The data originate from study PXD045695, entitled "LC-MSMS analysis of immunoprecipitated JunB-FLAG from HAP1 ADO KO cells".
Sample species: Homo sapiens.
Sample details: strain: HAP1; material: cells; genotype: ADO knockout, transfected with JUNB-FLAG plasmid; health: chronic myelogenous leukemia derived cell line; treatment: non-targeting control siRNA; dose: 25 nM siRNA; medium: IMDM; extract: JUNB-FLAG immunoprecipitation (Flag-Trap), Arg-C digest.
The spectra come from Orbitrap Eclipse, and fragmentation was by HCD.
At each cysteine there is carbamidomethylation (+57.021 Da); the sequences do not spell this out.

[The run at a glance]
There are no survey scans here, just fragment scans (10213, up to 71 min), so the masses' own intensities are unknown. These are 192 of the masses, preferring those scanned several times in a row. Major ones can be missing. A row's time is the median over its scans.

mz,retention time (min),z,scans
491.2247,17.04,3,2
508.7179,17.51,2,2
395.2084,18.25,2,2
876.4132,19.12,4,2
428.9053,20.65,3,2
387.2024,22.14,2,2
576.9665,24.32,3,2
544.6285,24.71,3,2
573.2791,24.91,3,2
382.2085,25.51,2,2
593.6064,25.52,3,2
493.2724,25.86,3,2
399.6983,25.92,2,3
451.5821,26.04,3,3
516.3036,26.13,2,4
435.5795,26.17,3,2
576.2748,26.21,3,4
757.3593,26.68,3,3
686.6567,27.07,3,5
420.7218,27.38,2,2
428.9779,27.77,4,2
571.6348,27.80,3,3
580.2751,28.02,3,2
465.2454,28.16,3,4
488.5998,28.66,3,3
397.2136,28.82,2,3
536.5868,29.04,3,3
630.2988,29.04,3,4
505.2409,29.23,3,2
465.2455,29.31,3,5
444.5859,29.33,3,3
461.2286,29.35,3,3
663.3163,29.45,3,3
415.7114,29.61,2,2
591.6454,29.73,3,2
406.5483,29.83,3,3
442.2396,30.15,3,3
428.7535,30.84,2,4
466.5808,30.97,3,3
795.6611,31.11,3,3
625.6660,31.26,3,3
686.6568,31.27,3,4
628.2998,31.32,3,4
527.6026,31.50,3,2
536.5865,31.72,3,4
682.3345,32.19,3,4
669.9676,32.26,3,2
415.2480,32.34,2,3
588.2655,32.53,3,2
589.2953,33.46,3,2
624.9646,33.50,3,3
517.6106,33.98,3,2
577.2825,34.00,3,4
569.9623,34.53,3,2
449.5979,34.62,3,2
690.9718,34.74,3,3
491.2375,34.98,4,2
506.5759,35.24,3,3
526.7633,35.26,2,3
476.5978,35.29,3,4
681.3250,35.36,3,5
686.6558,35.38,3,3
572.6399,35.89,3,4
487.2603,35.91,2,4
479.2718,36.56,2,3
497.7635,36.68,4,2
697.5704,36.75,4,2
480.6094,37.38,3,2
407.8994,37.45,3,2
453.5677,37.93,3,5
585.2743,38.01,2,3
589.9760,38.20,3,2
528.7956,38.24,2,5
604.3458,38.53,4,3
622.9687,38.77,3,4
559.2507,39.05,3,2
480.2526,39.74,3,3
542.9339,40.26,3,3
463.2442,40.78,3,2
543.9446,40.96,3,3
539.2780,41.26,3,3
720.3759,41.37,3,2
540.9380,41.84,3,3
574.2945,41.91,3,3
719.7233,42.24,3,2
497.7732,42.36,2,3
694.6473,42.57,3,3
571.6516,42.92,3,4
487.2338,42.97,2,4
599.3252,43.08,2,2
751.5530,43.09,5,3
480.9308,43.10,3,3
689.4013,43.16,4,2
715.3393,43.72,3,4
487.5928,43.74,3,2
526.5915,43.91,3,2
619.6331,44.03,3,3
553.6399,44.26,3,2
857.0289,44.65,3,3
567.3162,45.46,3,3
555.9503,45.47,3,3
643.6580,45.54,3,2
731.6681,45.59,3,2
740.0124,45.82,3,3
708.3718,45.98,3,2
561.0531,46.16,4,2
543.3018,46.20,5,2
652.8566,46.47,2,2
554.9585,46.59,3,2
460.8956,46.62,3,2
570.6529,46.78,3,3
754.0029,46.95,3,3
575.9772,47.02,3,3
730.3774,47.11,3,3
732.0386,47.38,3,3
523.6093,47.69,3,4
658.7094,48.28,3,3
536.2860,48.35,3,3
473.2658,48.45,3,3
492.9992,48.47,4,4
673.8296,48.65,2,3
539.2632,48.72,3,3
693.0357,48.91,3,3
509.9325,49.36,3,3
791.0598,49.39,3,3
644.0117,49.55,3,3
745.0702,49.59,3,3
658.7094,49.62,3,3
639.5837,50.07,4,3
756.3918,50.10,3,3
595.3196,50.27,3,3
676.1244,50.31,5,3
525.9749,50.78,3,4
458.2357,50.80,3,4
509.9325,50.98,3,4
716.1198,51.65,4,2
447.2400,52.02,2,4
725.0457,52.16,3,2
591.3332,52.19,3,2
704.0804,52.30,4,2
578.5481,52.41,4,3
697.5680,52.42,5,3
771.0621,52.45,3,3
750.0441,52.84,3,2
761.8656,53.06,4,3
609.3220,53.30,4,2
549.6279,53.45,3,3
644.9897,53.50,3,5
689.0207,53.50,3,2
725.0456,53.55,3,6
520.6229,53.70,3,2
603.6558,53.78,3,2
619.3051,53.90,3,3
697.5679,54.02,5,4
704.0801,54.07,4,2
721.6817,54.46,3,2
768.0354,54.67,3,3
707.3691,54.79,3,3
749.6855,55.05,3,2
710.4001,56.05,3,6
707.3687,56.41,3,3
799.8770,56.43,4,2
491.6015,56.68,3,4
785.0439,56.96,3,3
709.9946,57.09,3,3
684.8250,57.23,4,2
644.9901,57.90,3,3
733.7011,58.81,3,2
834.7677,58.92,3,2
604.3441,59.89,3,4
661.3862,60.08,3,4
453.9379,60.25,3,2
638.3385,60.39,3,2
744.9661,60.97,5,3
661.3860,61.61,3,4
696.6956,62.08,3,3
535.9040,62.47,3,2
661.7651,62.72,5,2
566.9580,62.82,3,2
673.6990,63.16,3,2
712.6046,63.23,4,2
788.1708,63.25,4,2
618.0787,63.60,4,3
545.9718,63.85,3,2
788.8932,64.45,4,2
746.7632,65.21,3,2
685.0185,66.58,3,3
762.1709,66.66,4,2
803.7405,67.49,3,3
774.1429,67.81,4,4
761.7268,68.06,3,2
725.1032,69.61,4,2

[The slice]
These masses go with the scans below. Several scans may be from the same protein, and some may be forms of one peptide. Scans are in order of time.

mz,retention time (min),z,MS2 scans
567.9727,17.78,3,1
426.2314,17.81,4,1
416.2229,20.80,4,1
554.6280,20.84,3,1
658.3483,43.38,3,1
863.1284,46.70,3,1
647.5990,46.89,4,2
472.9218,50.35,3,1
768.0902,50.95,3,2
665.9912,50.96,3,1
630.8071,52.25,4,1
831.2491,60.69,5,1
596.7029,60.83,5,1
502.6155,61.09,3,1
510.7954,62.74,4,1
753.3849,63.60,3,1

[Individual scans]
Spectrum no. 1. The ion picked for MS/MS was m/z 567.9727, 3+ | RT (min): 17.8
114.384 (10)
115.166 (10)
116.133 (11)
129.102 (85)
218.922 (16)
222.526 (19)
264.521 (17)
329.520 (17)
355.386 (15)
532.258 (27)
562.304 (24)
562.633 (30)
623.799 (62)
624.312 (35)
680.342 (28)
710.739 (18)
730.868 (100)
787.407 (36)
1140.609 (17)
Explained peaks: y4 = 532.258 | precursor-NH3³⁺ = 562.304 | precursor-NH3³⁺+i = 562.633 | y11²⁺ = 623.799 | y12²⁺ = 680.342 | y13²⁺ = 730.868 | y14²⁺ = 787.407
Sequence: KITIGQGNTEKGHYR
Confidence: high

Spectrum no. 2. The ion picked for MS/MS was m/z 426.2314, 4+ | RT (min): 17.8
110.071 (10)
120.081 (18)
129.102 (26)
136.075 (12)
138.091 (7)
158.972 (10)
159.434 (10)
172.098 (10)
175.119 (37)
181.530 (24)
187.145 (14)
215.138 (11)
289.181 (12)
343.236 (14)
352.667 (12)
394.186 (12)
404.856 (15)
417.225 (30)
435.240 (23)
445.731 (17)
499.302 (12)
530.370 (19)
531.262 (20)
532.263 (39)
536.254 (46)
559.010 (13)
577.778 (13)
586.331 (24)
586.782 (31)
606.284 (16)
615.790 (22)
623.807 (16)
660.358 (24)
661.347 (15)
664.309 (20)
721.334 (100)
Explained peaks: immonium H = 110.071 | immonium Y = 136.075 | y1 = 175.119 | b3 = 343.236 | y7²⁺ = 445.731 | y9²⁺ = 531.262 | y4 = 532.263 | y10-NH3²⁺ = 586.782 | y11²⁺ = 623.807 | y5 = 660.358
Sequence: KITIGQGNTEKGHYR
Confidence: very high

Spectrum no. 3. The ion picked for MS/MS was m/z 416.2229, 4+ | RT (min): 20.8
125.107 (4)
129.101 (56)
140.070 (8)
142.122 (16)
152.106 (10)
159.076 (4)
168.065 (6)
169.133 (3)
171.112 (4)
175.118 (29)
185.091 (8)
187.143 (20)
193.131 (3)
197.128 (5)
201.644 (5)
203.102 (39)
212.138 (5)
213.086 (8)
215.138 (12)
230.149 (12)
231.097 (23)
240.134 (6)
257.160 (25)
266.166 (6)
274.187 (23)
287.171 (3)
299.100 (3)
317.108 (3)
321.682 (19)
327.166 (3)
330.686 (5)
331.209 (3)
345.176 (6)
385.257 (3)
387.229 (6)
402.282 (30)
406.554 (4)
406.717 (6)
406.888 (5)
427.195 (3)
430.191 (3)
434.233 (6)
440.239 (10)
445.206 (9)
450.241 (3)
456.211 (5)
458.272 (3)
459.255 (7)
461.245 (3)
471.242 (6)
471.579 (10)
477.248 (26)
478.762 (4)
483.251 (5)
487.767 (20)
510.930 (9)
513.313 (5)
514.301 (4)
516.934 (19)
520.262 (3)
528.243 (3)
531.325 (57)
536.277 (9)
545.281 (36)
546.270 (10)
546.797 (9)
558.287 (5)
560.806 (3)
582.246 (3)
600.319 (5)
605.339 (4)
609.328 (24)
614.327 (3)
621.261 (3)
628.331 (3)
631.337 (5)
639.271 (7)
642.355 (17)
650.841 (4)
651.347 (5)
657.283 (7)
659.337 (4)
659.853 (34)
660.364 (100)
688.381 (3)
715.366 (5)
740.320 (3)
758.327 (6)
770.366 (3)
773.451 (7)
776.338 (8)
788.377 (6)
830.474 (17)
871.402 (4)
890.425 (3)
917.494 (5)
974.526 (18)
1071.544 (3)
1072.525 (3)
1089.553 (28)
Explained peaks: GL internal = 171.112 | y1 = 175.118 | a2 = 187.143 | y3-NH3²⁺ = 193.131 | b2-H2O = 197.128 | y3²⁺ = 201.644 | TE-CO internal = 203.102 | TK-H2O internal = 212.138 | TE-H2O internal = 213.086 | b2 = 215.138 | TK internal = 230.149 | TE internal = 231.097 | y2-NH3 = 257.160 | y4²⁺ = 266.166 | y2 = 274.187 | DGSG internal = 317.108 | y5-H2O²⁺ = 321.682 | TKD-H2O internal = 327.166 | y5²⁺ = 330.686 | TKD internal = 345.176 | y3-NH3 = 385.257 | y6²⁺ = 387.229 | y3 = 402.282 | y11³⁺ = 406.554 | y11³⁺+i = 406.888 | y12³⁺ = 440.239 | y8²⁺ = 459.255 | y9-H2O²⁺ = 478.762 | y13³⁺ = 483.251 | y9²⁺ = 487.767 | y4-H2O = 513.313 | y4-NH3 = 514.301 | y14³⁺ = 516.934 | y4 = 531.325 | y10-H2O²⁺ = 536.277 | y10²⁺ = 545.281 | y11-H2O²⁺ = 600.319 | y11²⁺ = 609.328 | y5-H2O = 642.355 | y12-H2O²⁺ = 650.841 | y12-H2O²⁺+i = 651.347 | y12²⁺ = 659.853 | y5 = 660.364 | y13-H2O²⁺ = 715.366 | y6 = 773.451 | y7 = 830.474 | y9 = 974.526 | y10-H2O = 1071.544 | y10-NH3 = 1072.525 | y10 = 1089.553
Sequence: LTETKDGSGLEEKVR
Confidence: very high

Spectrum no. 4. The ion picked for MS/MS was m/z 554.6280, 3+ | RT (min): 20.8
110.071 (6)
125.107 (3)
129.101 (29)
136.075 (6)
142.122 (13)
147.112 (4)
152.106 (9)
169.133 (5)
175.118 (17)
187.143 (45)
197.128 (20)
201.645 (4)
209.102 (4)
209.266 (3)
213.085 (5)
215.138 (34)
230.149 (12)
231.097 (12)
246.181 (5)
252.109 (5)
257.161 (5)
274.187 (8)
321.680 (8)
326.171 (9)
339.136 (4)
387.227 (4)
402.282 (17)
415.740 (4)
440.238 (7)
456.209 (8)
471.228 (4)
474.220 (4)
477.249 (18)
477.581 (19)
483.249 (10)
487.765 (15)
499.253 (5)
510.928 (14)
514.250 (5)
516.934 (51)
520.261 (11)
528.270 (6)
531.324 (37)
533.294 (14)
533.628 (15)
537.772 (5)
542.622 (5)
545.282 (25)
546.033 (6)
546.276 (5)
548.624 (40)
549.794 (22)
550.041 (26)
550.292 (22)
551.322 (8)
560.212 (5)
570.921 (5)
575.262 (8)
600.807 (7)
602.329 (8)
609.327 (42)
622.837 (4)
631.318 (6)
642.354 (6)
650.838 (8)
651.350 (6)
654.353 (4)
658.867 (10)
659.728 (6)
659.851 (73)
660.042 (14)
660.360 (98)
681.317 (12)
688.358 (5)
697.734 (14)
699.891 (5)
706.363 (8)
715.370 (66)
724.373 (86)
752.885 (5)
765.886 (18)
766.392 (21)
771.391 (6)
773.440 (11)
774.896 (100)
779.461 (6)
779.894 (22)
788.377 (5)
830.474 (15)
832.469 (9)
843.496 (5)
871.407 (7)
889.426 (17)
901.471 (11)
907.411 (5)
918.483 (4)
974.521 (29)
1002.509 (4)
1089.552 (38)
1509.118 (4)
The same neutral mass as scan 3, at another charge and at about the same time. The peaks in common include scan 3's y9²⁺, y10, y10²⁺, y11²⁺, y12²⁺, y12³⁺, y13³⁺ and y14³⁺.
Explained peaks: y1 = 175.118 | a2 = 187.143 | b2-H2O = 197.128 | y3²⁺ = 201.645 | TE-H2O internal = 213.085 | b2 = 215.138 | TK internal = 230.149 | TE internal = 231.097 | y2-NH3 = 257.161 | y2 = 274.187 | y5-H2O²⁺ = 321.680 | b3-H2O = 326.171 | y6²⁺ = 387.227 | y3 = 402.282 | y7²⁺ = 415.740 | y12³⁺ = 440.238 | ETKD internal = 474.220 | y13³⁺ = 483.249 | y9²⁺ = 487.765 | y14³⁺ = 516.934 | y4 = 531.324 | y10²⁺ = 545.282 | precursor-H2O³⁺ = 548.624 | y11-NH3²⁺ = 600.807 | y11²⁺ = 609.327 | y5-H2O = 642.354 | y12-H2O²⁺ = 650.838 | y12²⁺ = 659.851 | y5 = 660.360 | b6 = 688.358 | y13-H2O²⁺ = 715.370 | y13²⁺ = 724.373 | y14-H2O²⁺ = 765.886 | y14-H2O²⁺+i = 766.392 | y14²⁺ = 774.896 | y7 = 830.474 | b9-H2O = 871.407 | b9 = 889.426 | y9 = 974.521 | b10 = 1002.509 | y10 = 1089.552
Sequence: LTETKDGSGLEEKVR
Confidence: very high

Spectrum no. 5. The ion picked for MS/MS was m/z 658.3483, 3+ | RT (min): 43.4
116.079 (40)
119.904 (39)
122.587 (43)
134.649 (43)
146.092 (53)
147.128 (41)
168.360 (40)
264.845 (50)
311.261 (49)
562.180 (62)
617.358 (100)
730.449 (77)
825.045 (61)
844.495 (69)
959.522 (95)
Explained peaks: y5 = 617.358 | y6 = 730.449 | y7 = 844.495 | y8 = 959.522
Sequence: QQGKSLSSPTDNLELSLR
Confidence: low

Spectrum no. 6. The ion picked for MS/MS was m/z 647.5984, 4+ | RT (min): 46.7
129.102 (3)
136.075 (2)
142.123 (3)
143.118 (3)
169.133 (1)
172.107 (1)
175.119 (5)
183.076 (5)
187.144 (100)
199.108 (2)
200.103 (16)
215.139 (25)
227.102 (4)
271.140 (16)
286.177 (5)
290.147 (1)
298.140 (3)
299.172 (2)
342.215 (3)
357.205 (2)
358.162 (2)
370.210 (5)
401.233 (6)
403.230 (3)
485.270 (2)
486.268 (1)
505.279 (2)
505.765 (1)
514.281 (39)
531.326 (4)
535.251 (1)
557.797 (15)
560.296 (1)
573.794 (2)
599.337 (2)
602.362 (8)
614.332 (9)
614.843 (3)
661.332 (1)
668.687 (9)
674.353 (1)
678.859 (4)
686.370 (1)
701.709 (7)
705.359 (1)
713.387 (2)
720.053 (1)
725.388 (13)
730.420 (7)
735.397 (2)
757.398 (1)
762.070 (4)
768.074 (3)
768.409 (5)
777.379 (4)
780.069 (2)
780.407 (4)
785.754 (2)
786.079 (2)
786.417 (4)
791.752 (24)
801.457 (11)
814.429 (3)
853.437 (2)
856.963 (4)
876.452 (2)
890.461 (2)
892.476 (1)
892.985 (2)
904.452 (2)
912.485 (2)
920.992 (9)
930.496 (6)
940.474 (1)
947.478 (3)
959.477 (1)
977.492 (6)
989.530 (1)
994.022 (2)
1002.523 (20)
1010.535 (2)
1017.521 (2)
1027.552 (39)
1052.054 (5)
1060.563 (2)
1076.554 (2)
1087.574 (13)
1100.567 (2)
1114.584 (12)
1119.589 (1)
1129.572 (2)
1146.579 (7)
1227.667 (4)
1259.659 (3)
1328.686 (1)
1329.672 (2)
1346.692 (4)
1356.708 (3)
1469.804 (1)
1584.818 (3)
Explained peaks: immonium Y = 136.075 | AQ-CO internal = 172.107 | y1 = 175.119 | a2 = 187.144 | PE-CO internal = 199.108 | AQ internal = 200.103 | b2 = 215.139 | PE internal = 227.102 | AQA internal = 271.140 | b3 = 286.177 | y2 = 290.147 | PEA internal = 298.140 | QAV internal = 299.172 | y6-NH3²⁺ = 357.205 | DIE internal = 358.162 | AQAV internal = 370.210 | y7²⁺ = 401.233 | y3 = 403.230 | b5 = 485.270 | y9-H2O²⁺ = 505.279 | y9-NH3²⁺ = 505.765 | y9²⁺ = 514.281 | y4 = 531.326 | y10²⁺ = 557.797 | y5 = 602.362 | y11²⁺ = 614.332 | y18³⁺ = 668.687 | y12²⁺ = 678.859 | y19³⁺ = 701.709 | y6-NH3 = 713.387 | y20³⁺ = 725.388 | y6 = 730.420 | y13²⁺ = 735.397 | y21³⁺ = 768.074 | y21³⁺+i = 768.409 | b8-H2O = 786.417 | y22³⁺ = 791.752 | y7 = 801.457 | y15²⁺ = 856.963 | y16²⁺ = 892.476 | y16²⁺+i = 892.985 | y8-H2O = 912.485 | y17²⁺ = 920.992 | y8 = 930.496 | y18²⁺ = 1002.523 | y9-NH3 = 1010.535 | y9 = 1027.552 | y19²⁺ = 1052.054 | y20²⁺ = 1087.574 | b11-H2O = 1100.567 | y10 = 1114.584 | y11 = 1227.667 | y12 = 1356.708 | y13 = 1469.804 | y14 = 1584.818
Sequence: TIAQAVYGAKDIELSPEAQAKIDR
Confidence: very high

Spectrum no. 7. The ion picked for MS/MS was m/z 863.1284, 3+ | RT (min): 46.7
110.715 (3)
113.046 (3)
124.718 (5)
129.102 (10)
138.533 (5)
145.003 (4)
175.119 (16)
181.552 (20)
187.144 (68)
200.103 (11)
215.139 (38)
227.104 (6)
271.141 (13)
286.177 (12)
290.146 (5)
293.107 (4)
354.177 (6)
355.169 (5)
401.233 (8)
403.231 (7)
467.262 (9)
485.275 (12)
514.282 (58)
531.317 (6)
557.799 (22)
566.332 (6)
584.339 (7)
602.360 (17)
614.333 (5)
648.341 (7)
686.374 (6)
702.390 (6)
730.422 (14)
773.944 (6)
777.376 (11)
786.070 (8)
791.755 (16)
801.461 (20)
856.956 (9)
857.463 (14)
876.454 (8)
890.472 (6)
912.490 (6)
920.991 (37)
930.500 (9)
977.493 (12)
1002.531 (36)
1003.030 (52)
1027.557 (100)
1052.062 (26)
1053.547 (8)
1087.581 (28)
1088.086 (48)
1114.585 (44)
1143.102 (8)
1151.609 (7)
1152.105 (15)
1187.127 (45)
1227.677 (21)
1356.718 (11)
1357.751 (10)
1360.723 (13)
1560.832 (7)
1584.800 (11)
The same neutral mass as scan 6, at another charge and at about the same time. The peaks in common include scan 6's y11²⁺, y12, y15²⁺, y17²⁺, y18²⁺, y19²⁺, y20²⁺ and y22³⁺.
Explained peaks: y1 = 175.119 | a2 = 187.144 | AQ internal = 200.103 | b2 = 215.139 | PE internal = 227.104 | AQA internal = 271.141 | b3 = 286.177 | y2 = 290.146 | y7²⁺ = 401.233 | y3 = 403.231 | b5-H2O = 467.262 | b5 = 485.275 | y9²⁺ = 514.282 | y10²⁺ = 557.799 | b6-H2O = 566.332 | b6 = 584.339 | y5 = 602.360 | y11²⁺ = 614.333 | y6 = 730.422 | y22³⁺ = 791.755 | y7 = 801.461 | y15²⁺ = 856.956 | precursor-NH3³⁺ = 857.463 | y8-H2O = 912.490 | y17²⁺ = 920.991 | y8 = 930.500 | y18²⁺ = 1002.531 | y18²⁺+i = 1003.030 | y9 = 1027.557 | y19²⁺ = 1052.062 | y20²⁺ = 1087.581 | y20²⁺+i = 1088.086 | y10 = 1114.585 | y21-NH3²⁺ = 1143.102 | y21²⁺ = 1151.609 | y21²⁺+i = 1152.105 | y22²⁺ = 1187.127 | y11 = 1227.677 | y12 = 1356.718 | b13 = 1360.723 | b15 = 1560.832
Sequence: TIAQAVYGAKDIELSPEAQAKIDR
Confidence: very high

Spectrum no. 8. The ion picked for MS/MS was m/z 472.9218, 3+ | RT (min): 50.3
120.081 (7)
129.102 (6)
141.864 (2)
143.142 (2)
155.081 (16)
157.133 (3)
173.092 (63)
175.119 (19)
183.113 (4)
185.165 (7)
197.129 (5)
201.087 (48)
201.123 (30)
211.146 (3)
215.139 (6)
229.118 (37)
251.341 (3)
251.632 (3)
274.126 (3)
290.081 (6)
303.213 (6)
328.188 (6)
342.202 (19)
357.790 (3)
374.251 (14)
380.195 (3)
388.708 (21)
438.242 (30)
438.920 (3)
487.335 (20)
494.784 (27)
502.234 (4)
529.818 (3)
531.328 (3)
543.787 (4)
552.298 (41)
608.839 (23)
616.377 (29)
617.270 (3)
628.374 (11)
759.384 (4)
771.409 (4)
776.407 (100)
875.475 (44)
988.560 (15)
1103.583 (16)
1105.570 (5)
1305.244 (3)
Explained peaks: a2 = 173.092 | y1 = 175.119 | b2 = 201.087 | ID-CO internal = 201.123 | ID internal = 229.118 | CE internal = 290.081 | y2 = 303.213 | DLV internal = 328.188 | IDL internal = 342.202 | y3 = 374.251 | y6-NH3²⁺ = 380.195 | y6²⁺ = 388.708 | y7²⁺ = 438.242 | y4 = 487.335 | y8²⁺ = 494.784 | LVCE internal = 502.234 | y9-NH3²⁺ = 543.787 | y9²⁺ = 552.298 | y10²⁺ = 608.839 | y5 = 616.377 | y6-NH3 = 759.384 | y6 = 776.407 | y7 = 875.475 | y8 = 988.560 | y9 = 1103.583
Sequence: AEIDLVCELAKR
Confidence: very high

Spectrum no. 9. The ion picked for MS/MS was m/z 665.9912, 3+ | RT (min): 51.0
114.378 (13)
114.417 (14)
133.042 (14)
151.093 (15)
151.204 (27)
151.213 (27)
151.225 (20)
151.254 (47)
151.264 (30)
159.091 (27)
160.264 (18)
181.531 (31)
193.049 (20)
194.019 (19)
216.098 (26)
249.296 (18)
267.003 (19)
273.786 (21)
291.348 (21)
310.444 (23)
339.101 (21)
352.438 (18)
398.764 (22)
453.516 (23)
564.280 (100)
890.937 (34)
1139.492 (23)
Explained peaks: immonium C(cam) = 133.042 | immonium W = 159.091 | b2 = 216.098 | y4 = 564.280 | y15²⁺ = 890.937
Sequence: SQSIGKGSLWCIDPEYR
Confidence: low

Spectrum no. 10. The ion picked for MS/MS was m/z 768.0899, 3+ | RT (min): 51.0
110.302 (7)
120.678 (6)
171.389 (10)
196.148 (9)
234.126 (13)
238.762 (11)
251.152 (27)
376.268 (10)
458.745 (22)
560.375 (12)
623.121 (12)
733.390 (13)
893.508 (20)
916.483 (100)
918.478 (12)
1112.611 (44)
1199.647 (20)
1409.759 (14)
Explained peaks: b2 = 251.152 | y8²⁺ = 458.745 | b7 = 893.508 | y8 = 916.483 | y10 = 1112.611 | y11 = 1199.647 | y13 = 1409.759
Sequence: LHCLKLQPLSPVPSDIEISR
Confidence: high

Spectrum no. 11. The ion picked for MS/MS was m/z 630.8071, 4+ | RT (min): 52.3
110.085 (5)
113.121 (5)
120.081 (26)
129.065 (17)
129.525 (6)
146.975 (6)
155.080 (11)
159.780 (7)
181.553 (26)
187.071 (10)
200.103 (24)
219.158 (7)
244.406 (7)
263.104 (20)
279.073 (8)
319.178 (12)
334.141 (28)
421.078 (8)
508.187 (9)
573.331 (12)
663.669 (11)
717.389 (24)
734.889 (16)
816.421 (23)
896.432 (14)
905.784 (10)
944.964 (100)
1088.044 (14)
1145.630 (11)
Explained peaks: immonium F = 120.081 | b2 = 129.065 | DA internal = 187.071 | b3 = 200.103 | FD internal = 263.104 | AFD internal = 334.141 | y5 = 573.331 | y7 = 717.389 | y14²⁺ = 734.889 | y15²⁺ = 816.421 | y16²⁺ = 896.432 | y17²⁺ = 944.964 | y12 = 1145.630
Sequence: AGAFDAVPCYHWSVGGKGSVDLAR
Confidence: high

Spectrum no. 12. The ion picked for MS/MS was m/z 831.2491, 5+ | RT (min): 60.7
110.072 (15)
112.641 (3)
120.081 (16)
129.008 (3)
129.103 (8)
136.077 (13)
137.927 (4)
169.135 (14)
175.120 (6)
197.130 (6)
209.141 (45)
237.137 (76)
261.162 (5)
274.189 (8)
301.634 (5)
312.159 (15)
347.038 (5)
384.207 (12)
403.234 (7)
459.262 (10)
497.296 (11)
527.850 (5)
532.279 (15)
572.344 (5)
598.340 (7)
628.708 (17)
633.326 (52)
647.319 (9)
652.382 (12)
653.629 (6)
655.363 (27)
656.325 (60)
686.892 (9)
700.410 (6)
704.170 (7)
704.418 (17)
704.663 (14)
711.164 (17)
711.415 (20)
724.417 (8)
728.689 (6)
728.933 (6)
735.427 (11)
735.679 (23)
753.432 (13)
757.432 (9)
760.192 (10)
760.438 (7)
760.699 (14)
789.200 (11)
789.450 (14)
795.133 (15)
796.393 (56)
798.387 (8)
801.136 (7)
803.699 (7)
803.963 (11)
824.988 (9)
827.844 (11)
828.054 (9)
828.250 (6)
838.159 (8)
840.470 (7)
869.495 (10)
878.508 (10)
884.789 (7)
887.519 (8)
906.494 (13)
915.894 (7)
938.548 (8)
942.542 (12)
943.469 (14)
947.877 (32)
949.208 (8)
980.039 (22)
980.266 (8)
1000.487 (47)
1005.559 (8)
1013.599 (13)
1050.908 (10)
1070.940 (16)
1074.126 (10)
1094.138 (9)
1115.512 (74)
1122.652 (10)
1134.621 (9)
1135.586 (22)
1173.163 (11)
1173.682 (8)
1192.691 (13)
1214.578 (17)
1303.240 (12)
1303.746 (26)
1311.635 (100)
Explained peaks: immonium H = 110.072 | immonium F = 120.081 | immonium Y = 136.077 | VP-CO internal = 169.135 | y1 = 175.120 | VP internal = 197.130 | a2 = 209.141 | b2 = 237.137 | FL internal = 261.162 | y2 = 274.189 | PVD internal = 312.159 | b3 = 384.207 | y3 = 403.234 | b4 = 497.296 | y4 = 532.279 | b5 = 598.340 | b18³⁺ = 628.708 | y5 = 633.326 | y11-H2O²⁺ = 647.319 | b19³⁺ = 652.382 | b6 = 655.363 | y11²⁺ = 656.325 | b21³⁺ = 724.417 | b15²⁺ = 753.432 | b22³⁺ = 757.432 | b23³⁺ = 795.133 | y6 = 796.393 | precursor-NH3⁵⁺ = 827.844 | b17-H2O²⁺ = 869.495 | b17²⁺ = 878.508 | b9 = 906.494 | b18²⁺ = 942.542 | y7 = 943.469 | b28³⁺ = 947.877 | y8 = 1000.487 | b10 = 1005.559 | y9 = 1115.512 | y10 = 1214.578 | y11 = 1311.635
Sequence: HVFLTGPPGVGKTTLIHKASEVLKSSGVPVDGFYTEEVR
Confidence: very high

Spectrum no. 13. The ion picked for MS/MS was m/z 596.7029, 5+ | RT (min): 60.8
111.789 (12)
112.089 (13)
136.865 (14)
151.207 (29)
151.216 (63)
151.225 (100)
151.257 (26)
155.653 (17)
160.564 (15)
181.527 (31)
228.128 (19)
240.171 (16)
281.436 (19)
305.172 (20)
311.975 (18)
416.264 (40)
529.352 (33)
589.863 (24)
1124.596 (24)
Explained peaks: y4 = 416.264 | y5 = 529.352 | y12²⁺ = 589.863
Sequence: RTEKPPESDDEEMKEAAGSLLHLAGIR
Confidence: low

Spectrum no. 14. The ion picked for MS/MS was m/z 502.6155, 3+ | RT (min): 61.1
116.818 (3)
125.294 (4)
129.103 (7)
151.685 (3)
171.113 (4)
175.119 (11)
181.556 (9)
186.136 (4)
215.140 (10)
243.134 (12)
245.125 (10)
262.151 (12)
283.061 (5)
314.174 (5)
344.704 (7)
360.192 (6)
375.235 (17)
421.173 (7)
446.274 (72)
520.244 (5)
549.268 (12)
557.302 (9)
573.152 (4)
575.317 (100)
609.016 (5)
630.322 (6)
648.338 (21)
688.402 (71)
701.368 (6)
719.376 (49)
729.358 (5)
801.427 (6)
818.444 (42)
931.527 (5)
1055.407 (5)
Explained peaks: b2 = 171.113 | y1 = 175.119 | LE-CO internal = 215.140 | LE internal = 243.134 | y2-NH3 = 245.125 | y2 = 262.151 | LEA internal = 314.174 | y6²⁺ = 344.704 | b7²⁺ = 360.192 | y3 = 375.235 | SFDA internal = 421.173 | y4 = 446.274 | y5-H2O = 557.302 | y5 = 575.317 | b6-H2O = 630.322 | b6 = 648.338 | y6 = 688.402 | b7-H2O = 701.368 | b7 = 719.376 | b8 = 818.444 | b9 = 931.527
Sequence: VAKSFDAVLEALSR
Confidence: very high

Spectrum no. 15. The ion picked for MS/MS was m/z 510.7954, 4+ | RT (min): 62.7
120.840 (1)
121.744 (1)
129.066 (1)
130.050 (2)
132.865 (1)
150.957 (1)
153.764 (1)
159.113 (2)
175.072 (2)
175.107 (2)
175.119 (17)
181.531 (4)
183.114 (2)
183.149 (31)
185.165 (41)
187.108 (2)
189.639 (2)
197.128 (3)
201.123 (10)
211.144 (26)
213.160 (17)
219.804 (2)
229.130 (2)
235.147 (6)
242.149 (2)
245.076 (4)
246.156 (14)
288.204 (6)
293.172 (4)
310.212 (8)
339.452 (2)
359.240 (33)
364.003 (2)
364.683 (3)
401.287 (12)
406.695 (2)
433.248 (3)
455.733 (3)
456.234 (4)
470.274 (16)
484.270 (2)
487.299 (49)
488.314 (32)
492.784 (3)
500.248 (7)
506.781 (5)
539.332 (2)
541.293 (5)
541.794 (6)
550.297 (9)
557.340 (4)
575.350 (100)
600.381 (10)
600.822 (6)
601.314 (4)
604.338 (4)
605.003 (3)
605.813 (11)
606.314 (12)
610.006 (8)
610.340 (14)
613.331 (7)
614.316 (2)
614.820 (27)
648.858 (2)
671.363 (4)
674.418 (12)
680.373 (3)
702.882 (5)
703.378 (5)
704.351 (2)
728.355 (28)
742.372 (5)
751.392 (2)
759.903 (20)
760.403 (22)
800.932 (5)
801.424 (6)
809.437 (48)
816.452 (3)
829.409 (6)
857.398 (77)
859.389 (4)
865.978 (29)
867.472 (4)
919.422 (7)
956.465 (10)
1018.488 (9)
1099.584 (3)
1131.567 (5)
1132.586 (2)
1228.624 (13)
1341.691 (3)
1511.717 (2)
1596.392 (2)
Explained peaks: y1 = 175.119 | a2 = 185.165 | b2 = 213.160 | y2-NH3 = 229.130 | y2 = 246.156 | b3 = 310.212 | y3 = 359.240 | y4-NH3 = 470.274 | y4 = 487.299 | y5 = 600.381 | b11-NH3²⁺ = 604.338 | y16³⁺ = 610.006 | y16³⁺+i = 610.340 | y12²⁺ = 702.882 | y12²⁺+i = 703.378 | y13-NH3²⁺ = 751.392 | y13²⁺ = 759.903 | y13²⁺+i = 760.403 | y14-NH3²⁺ = 800.932 | y14²⁺ = 809.437 | y7 = 816.452 | y15²⁺ = 865.978
Sequence: LVPLVNGVREFSEIQLAR
Confidence: very high

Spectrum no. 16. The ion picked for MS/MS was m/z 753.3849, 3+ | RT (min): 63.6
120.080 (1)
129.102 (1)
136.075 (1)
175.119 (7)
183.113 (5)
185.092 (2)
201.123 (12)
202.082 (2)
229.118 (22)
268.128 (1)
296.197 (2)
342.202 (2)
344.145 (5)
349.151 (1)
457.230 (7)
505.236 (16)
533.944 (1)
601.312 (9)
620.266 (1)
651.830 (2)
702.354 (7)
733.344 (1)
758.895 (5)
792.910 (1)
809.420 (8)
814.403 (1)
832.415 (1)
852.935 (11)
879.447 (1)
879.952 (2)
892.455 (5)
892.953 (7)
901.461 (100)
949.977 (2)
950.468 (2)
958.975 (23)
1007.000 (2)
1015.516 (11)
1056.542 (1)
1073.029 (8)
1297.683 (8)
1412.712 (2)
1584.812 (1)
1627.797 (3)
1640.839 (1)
Explained peaks: y1 = 175.119 | PS internal = 185.092 | a2 = 201.123 | b2 = 229.118 | b3 = 342.202 | DID internal = 344.145 | b4 = 457.230 | y4 = 505.236 | y5 = 620.266 | y10²⁺ = 651.830 | y11²⁺ = 702.354 | y6 = 733.344 | y12²⁺ = 758.895 | y13²⁺ = 809.420 | y7-H2O = 814.403 | y7 = 832.415 | y14²⁺ = 852.935 | y15-H2O²⁺ = 892.455 | y15-NH3²⁺ = 892.953 | y15²⁺ = 901.461 | y16-H2O²⁺ = 949.977 | y16-NH3²⁺ = 950.468 | y16²⁺ = 958.975 | y17-NH3²⁺ = 1007.000 | y17²⁺ = 1015.516 | y18²⁺ = 1073.029
Sequence: LDIDPSTITWQRVLDTNDR
Confidence: very high

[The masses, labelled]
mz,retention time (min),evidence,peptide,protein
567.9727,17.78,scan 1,KITIGQGNTEKGHYR,MTHFD1L
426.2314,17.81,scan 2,KITIGQGNTEKGHYR,MTHFD1L
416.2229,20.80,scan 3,LTETKDGSGLEEKVR,NASP
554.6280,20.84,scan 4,LTETKDGSGLEEKVR,NASP
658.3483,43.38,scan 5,QQGKSLSSPTDNLELSLR (uncertain),"GIT1, if the peptide is right"
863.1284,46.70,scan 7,TIAQAVYGAKDIELSPEAQAKIDR,MTHFD1L
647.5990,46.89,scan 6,TIAQAVYGAKDIELSPEAQAKIDR,MTHFD1L
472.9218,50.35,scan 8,AEIDLVCELAKR,MTHFD1L
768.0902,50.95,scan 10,LHCLKLQPLSPVPSDIEISR,MTHFD1L
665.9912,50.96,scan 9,SQSIGKGSLWCIDPEYR (uncertain),"FOXN3, if the peptide is right"
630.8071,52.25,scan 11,AGAFDAVPCYHWSVGGKGSVDLAR,MTHFD1L
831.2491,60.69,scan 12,HVFLTGPPGVGKTTLIHKASEVLKSSGVPVDGFYTEEVR,NTPCR
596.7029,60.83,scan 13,RTEKPPESDDEEMKEAAGSLLHLAGIR (uncertain),"FOXN3, if the peptide is right"
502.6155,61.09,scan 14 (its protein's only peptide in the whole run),VAKSFDAVLEALSR,CC2D1A (rests on one peptide)
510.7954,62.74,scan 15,LVPLVNGVREFSEIQLAR,MTHFD1L
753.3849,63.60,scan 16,LDIDPSTITWQRVLDTNDR,MTHFD1L

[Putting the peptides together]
- Scans 1, 2, 6, 7, 8, 10, 11, 15 and 16: 7 peptides of Monofunctional C1-tetrahydrofolate synthase, mitochondrial (MTHFD1L, Q6UB35). These scans cover residues 348-367, 522-539, 564-582, 586-600, 808-843 and 871-894 of its 978 residues.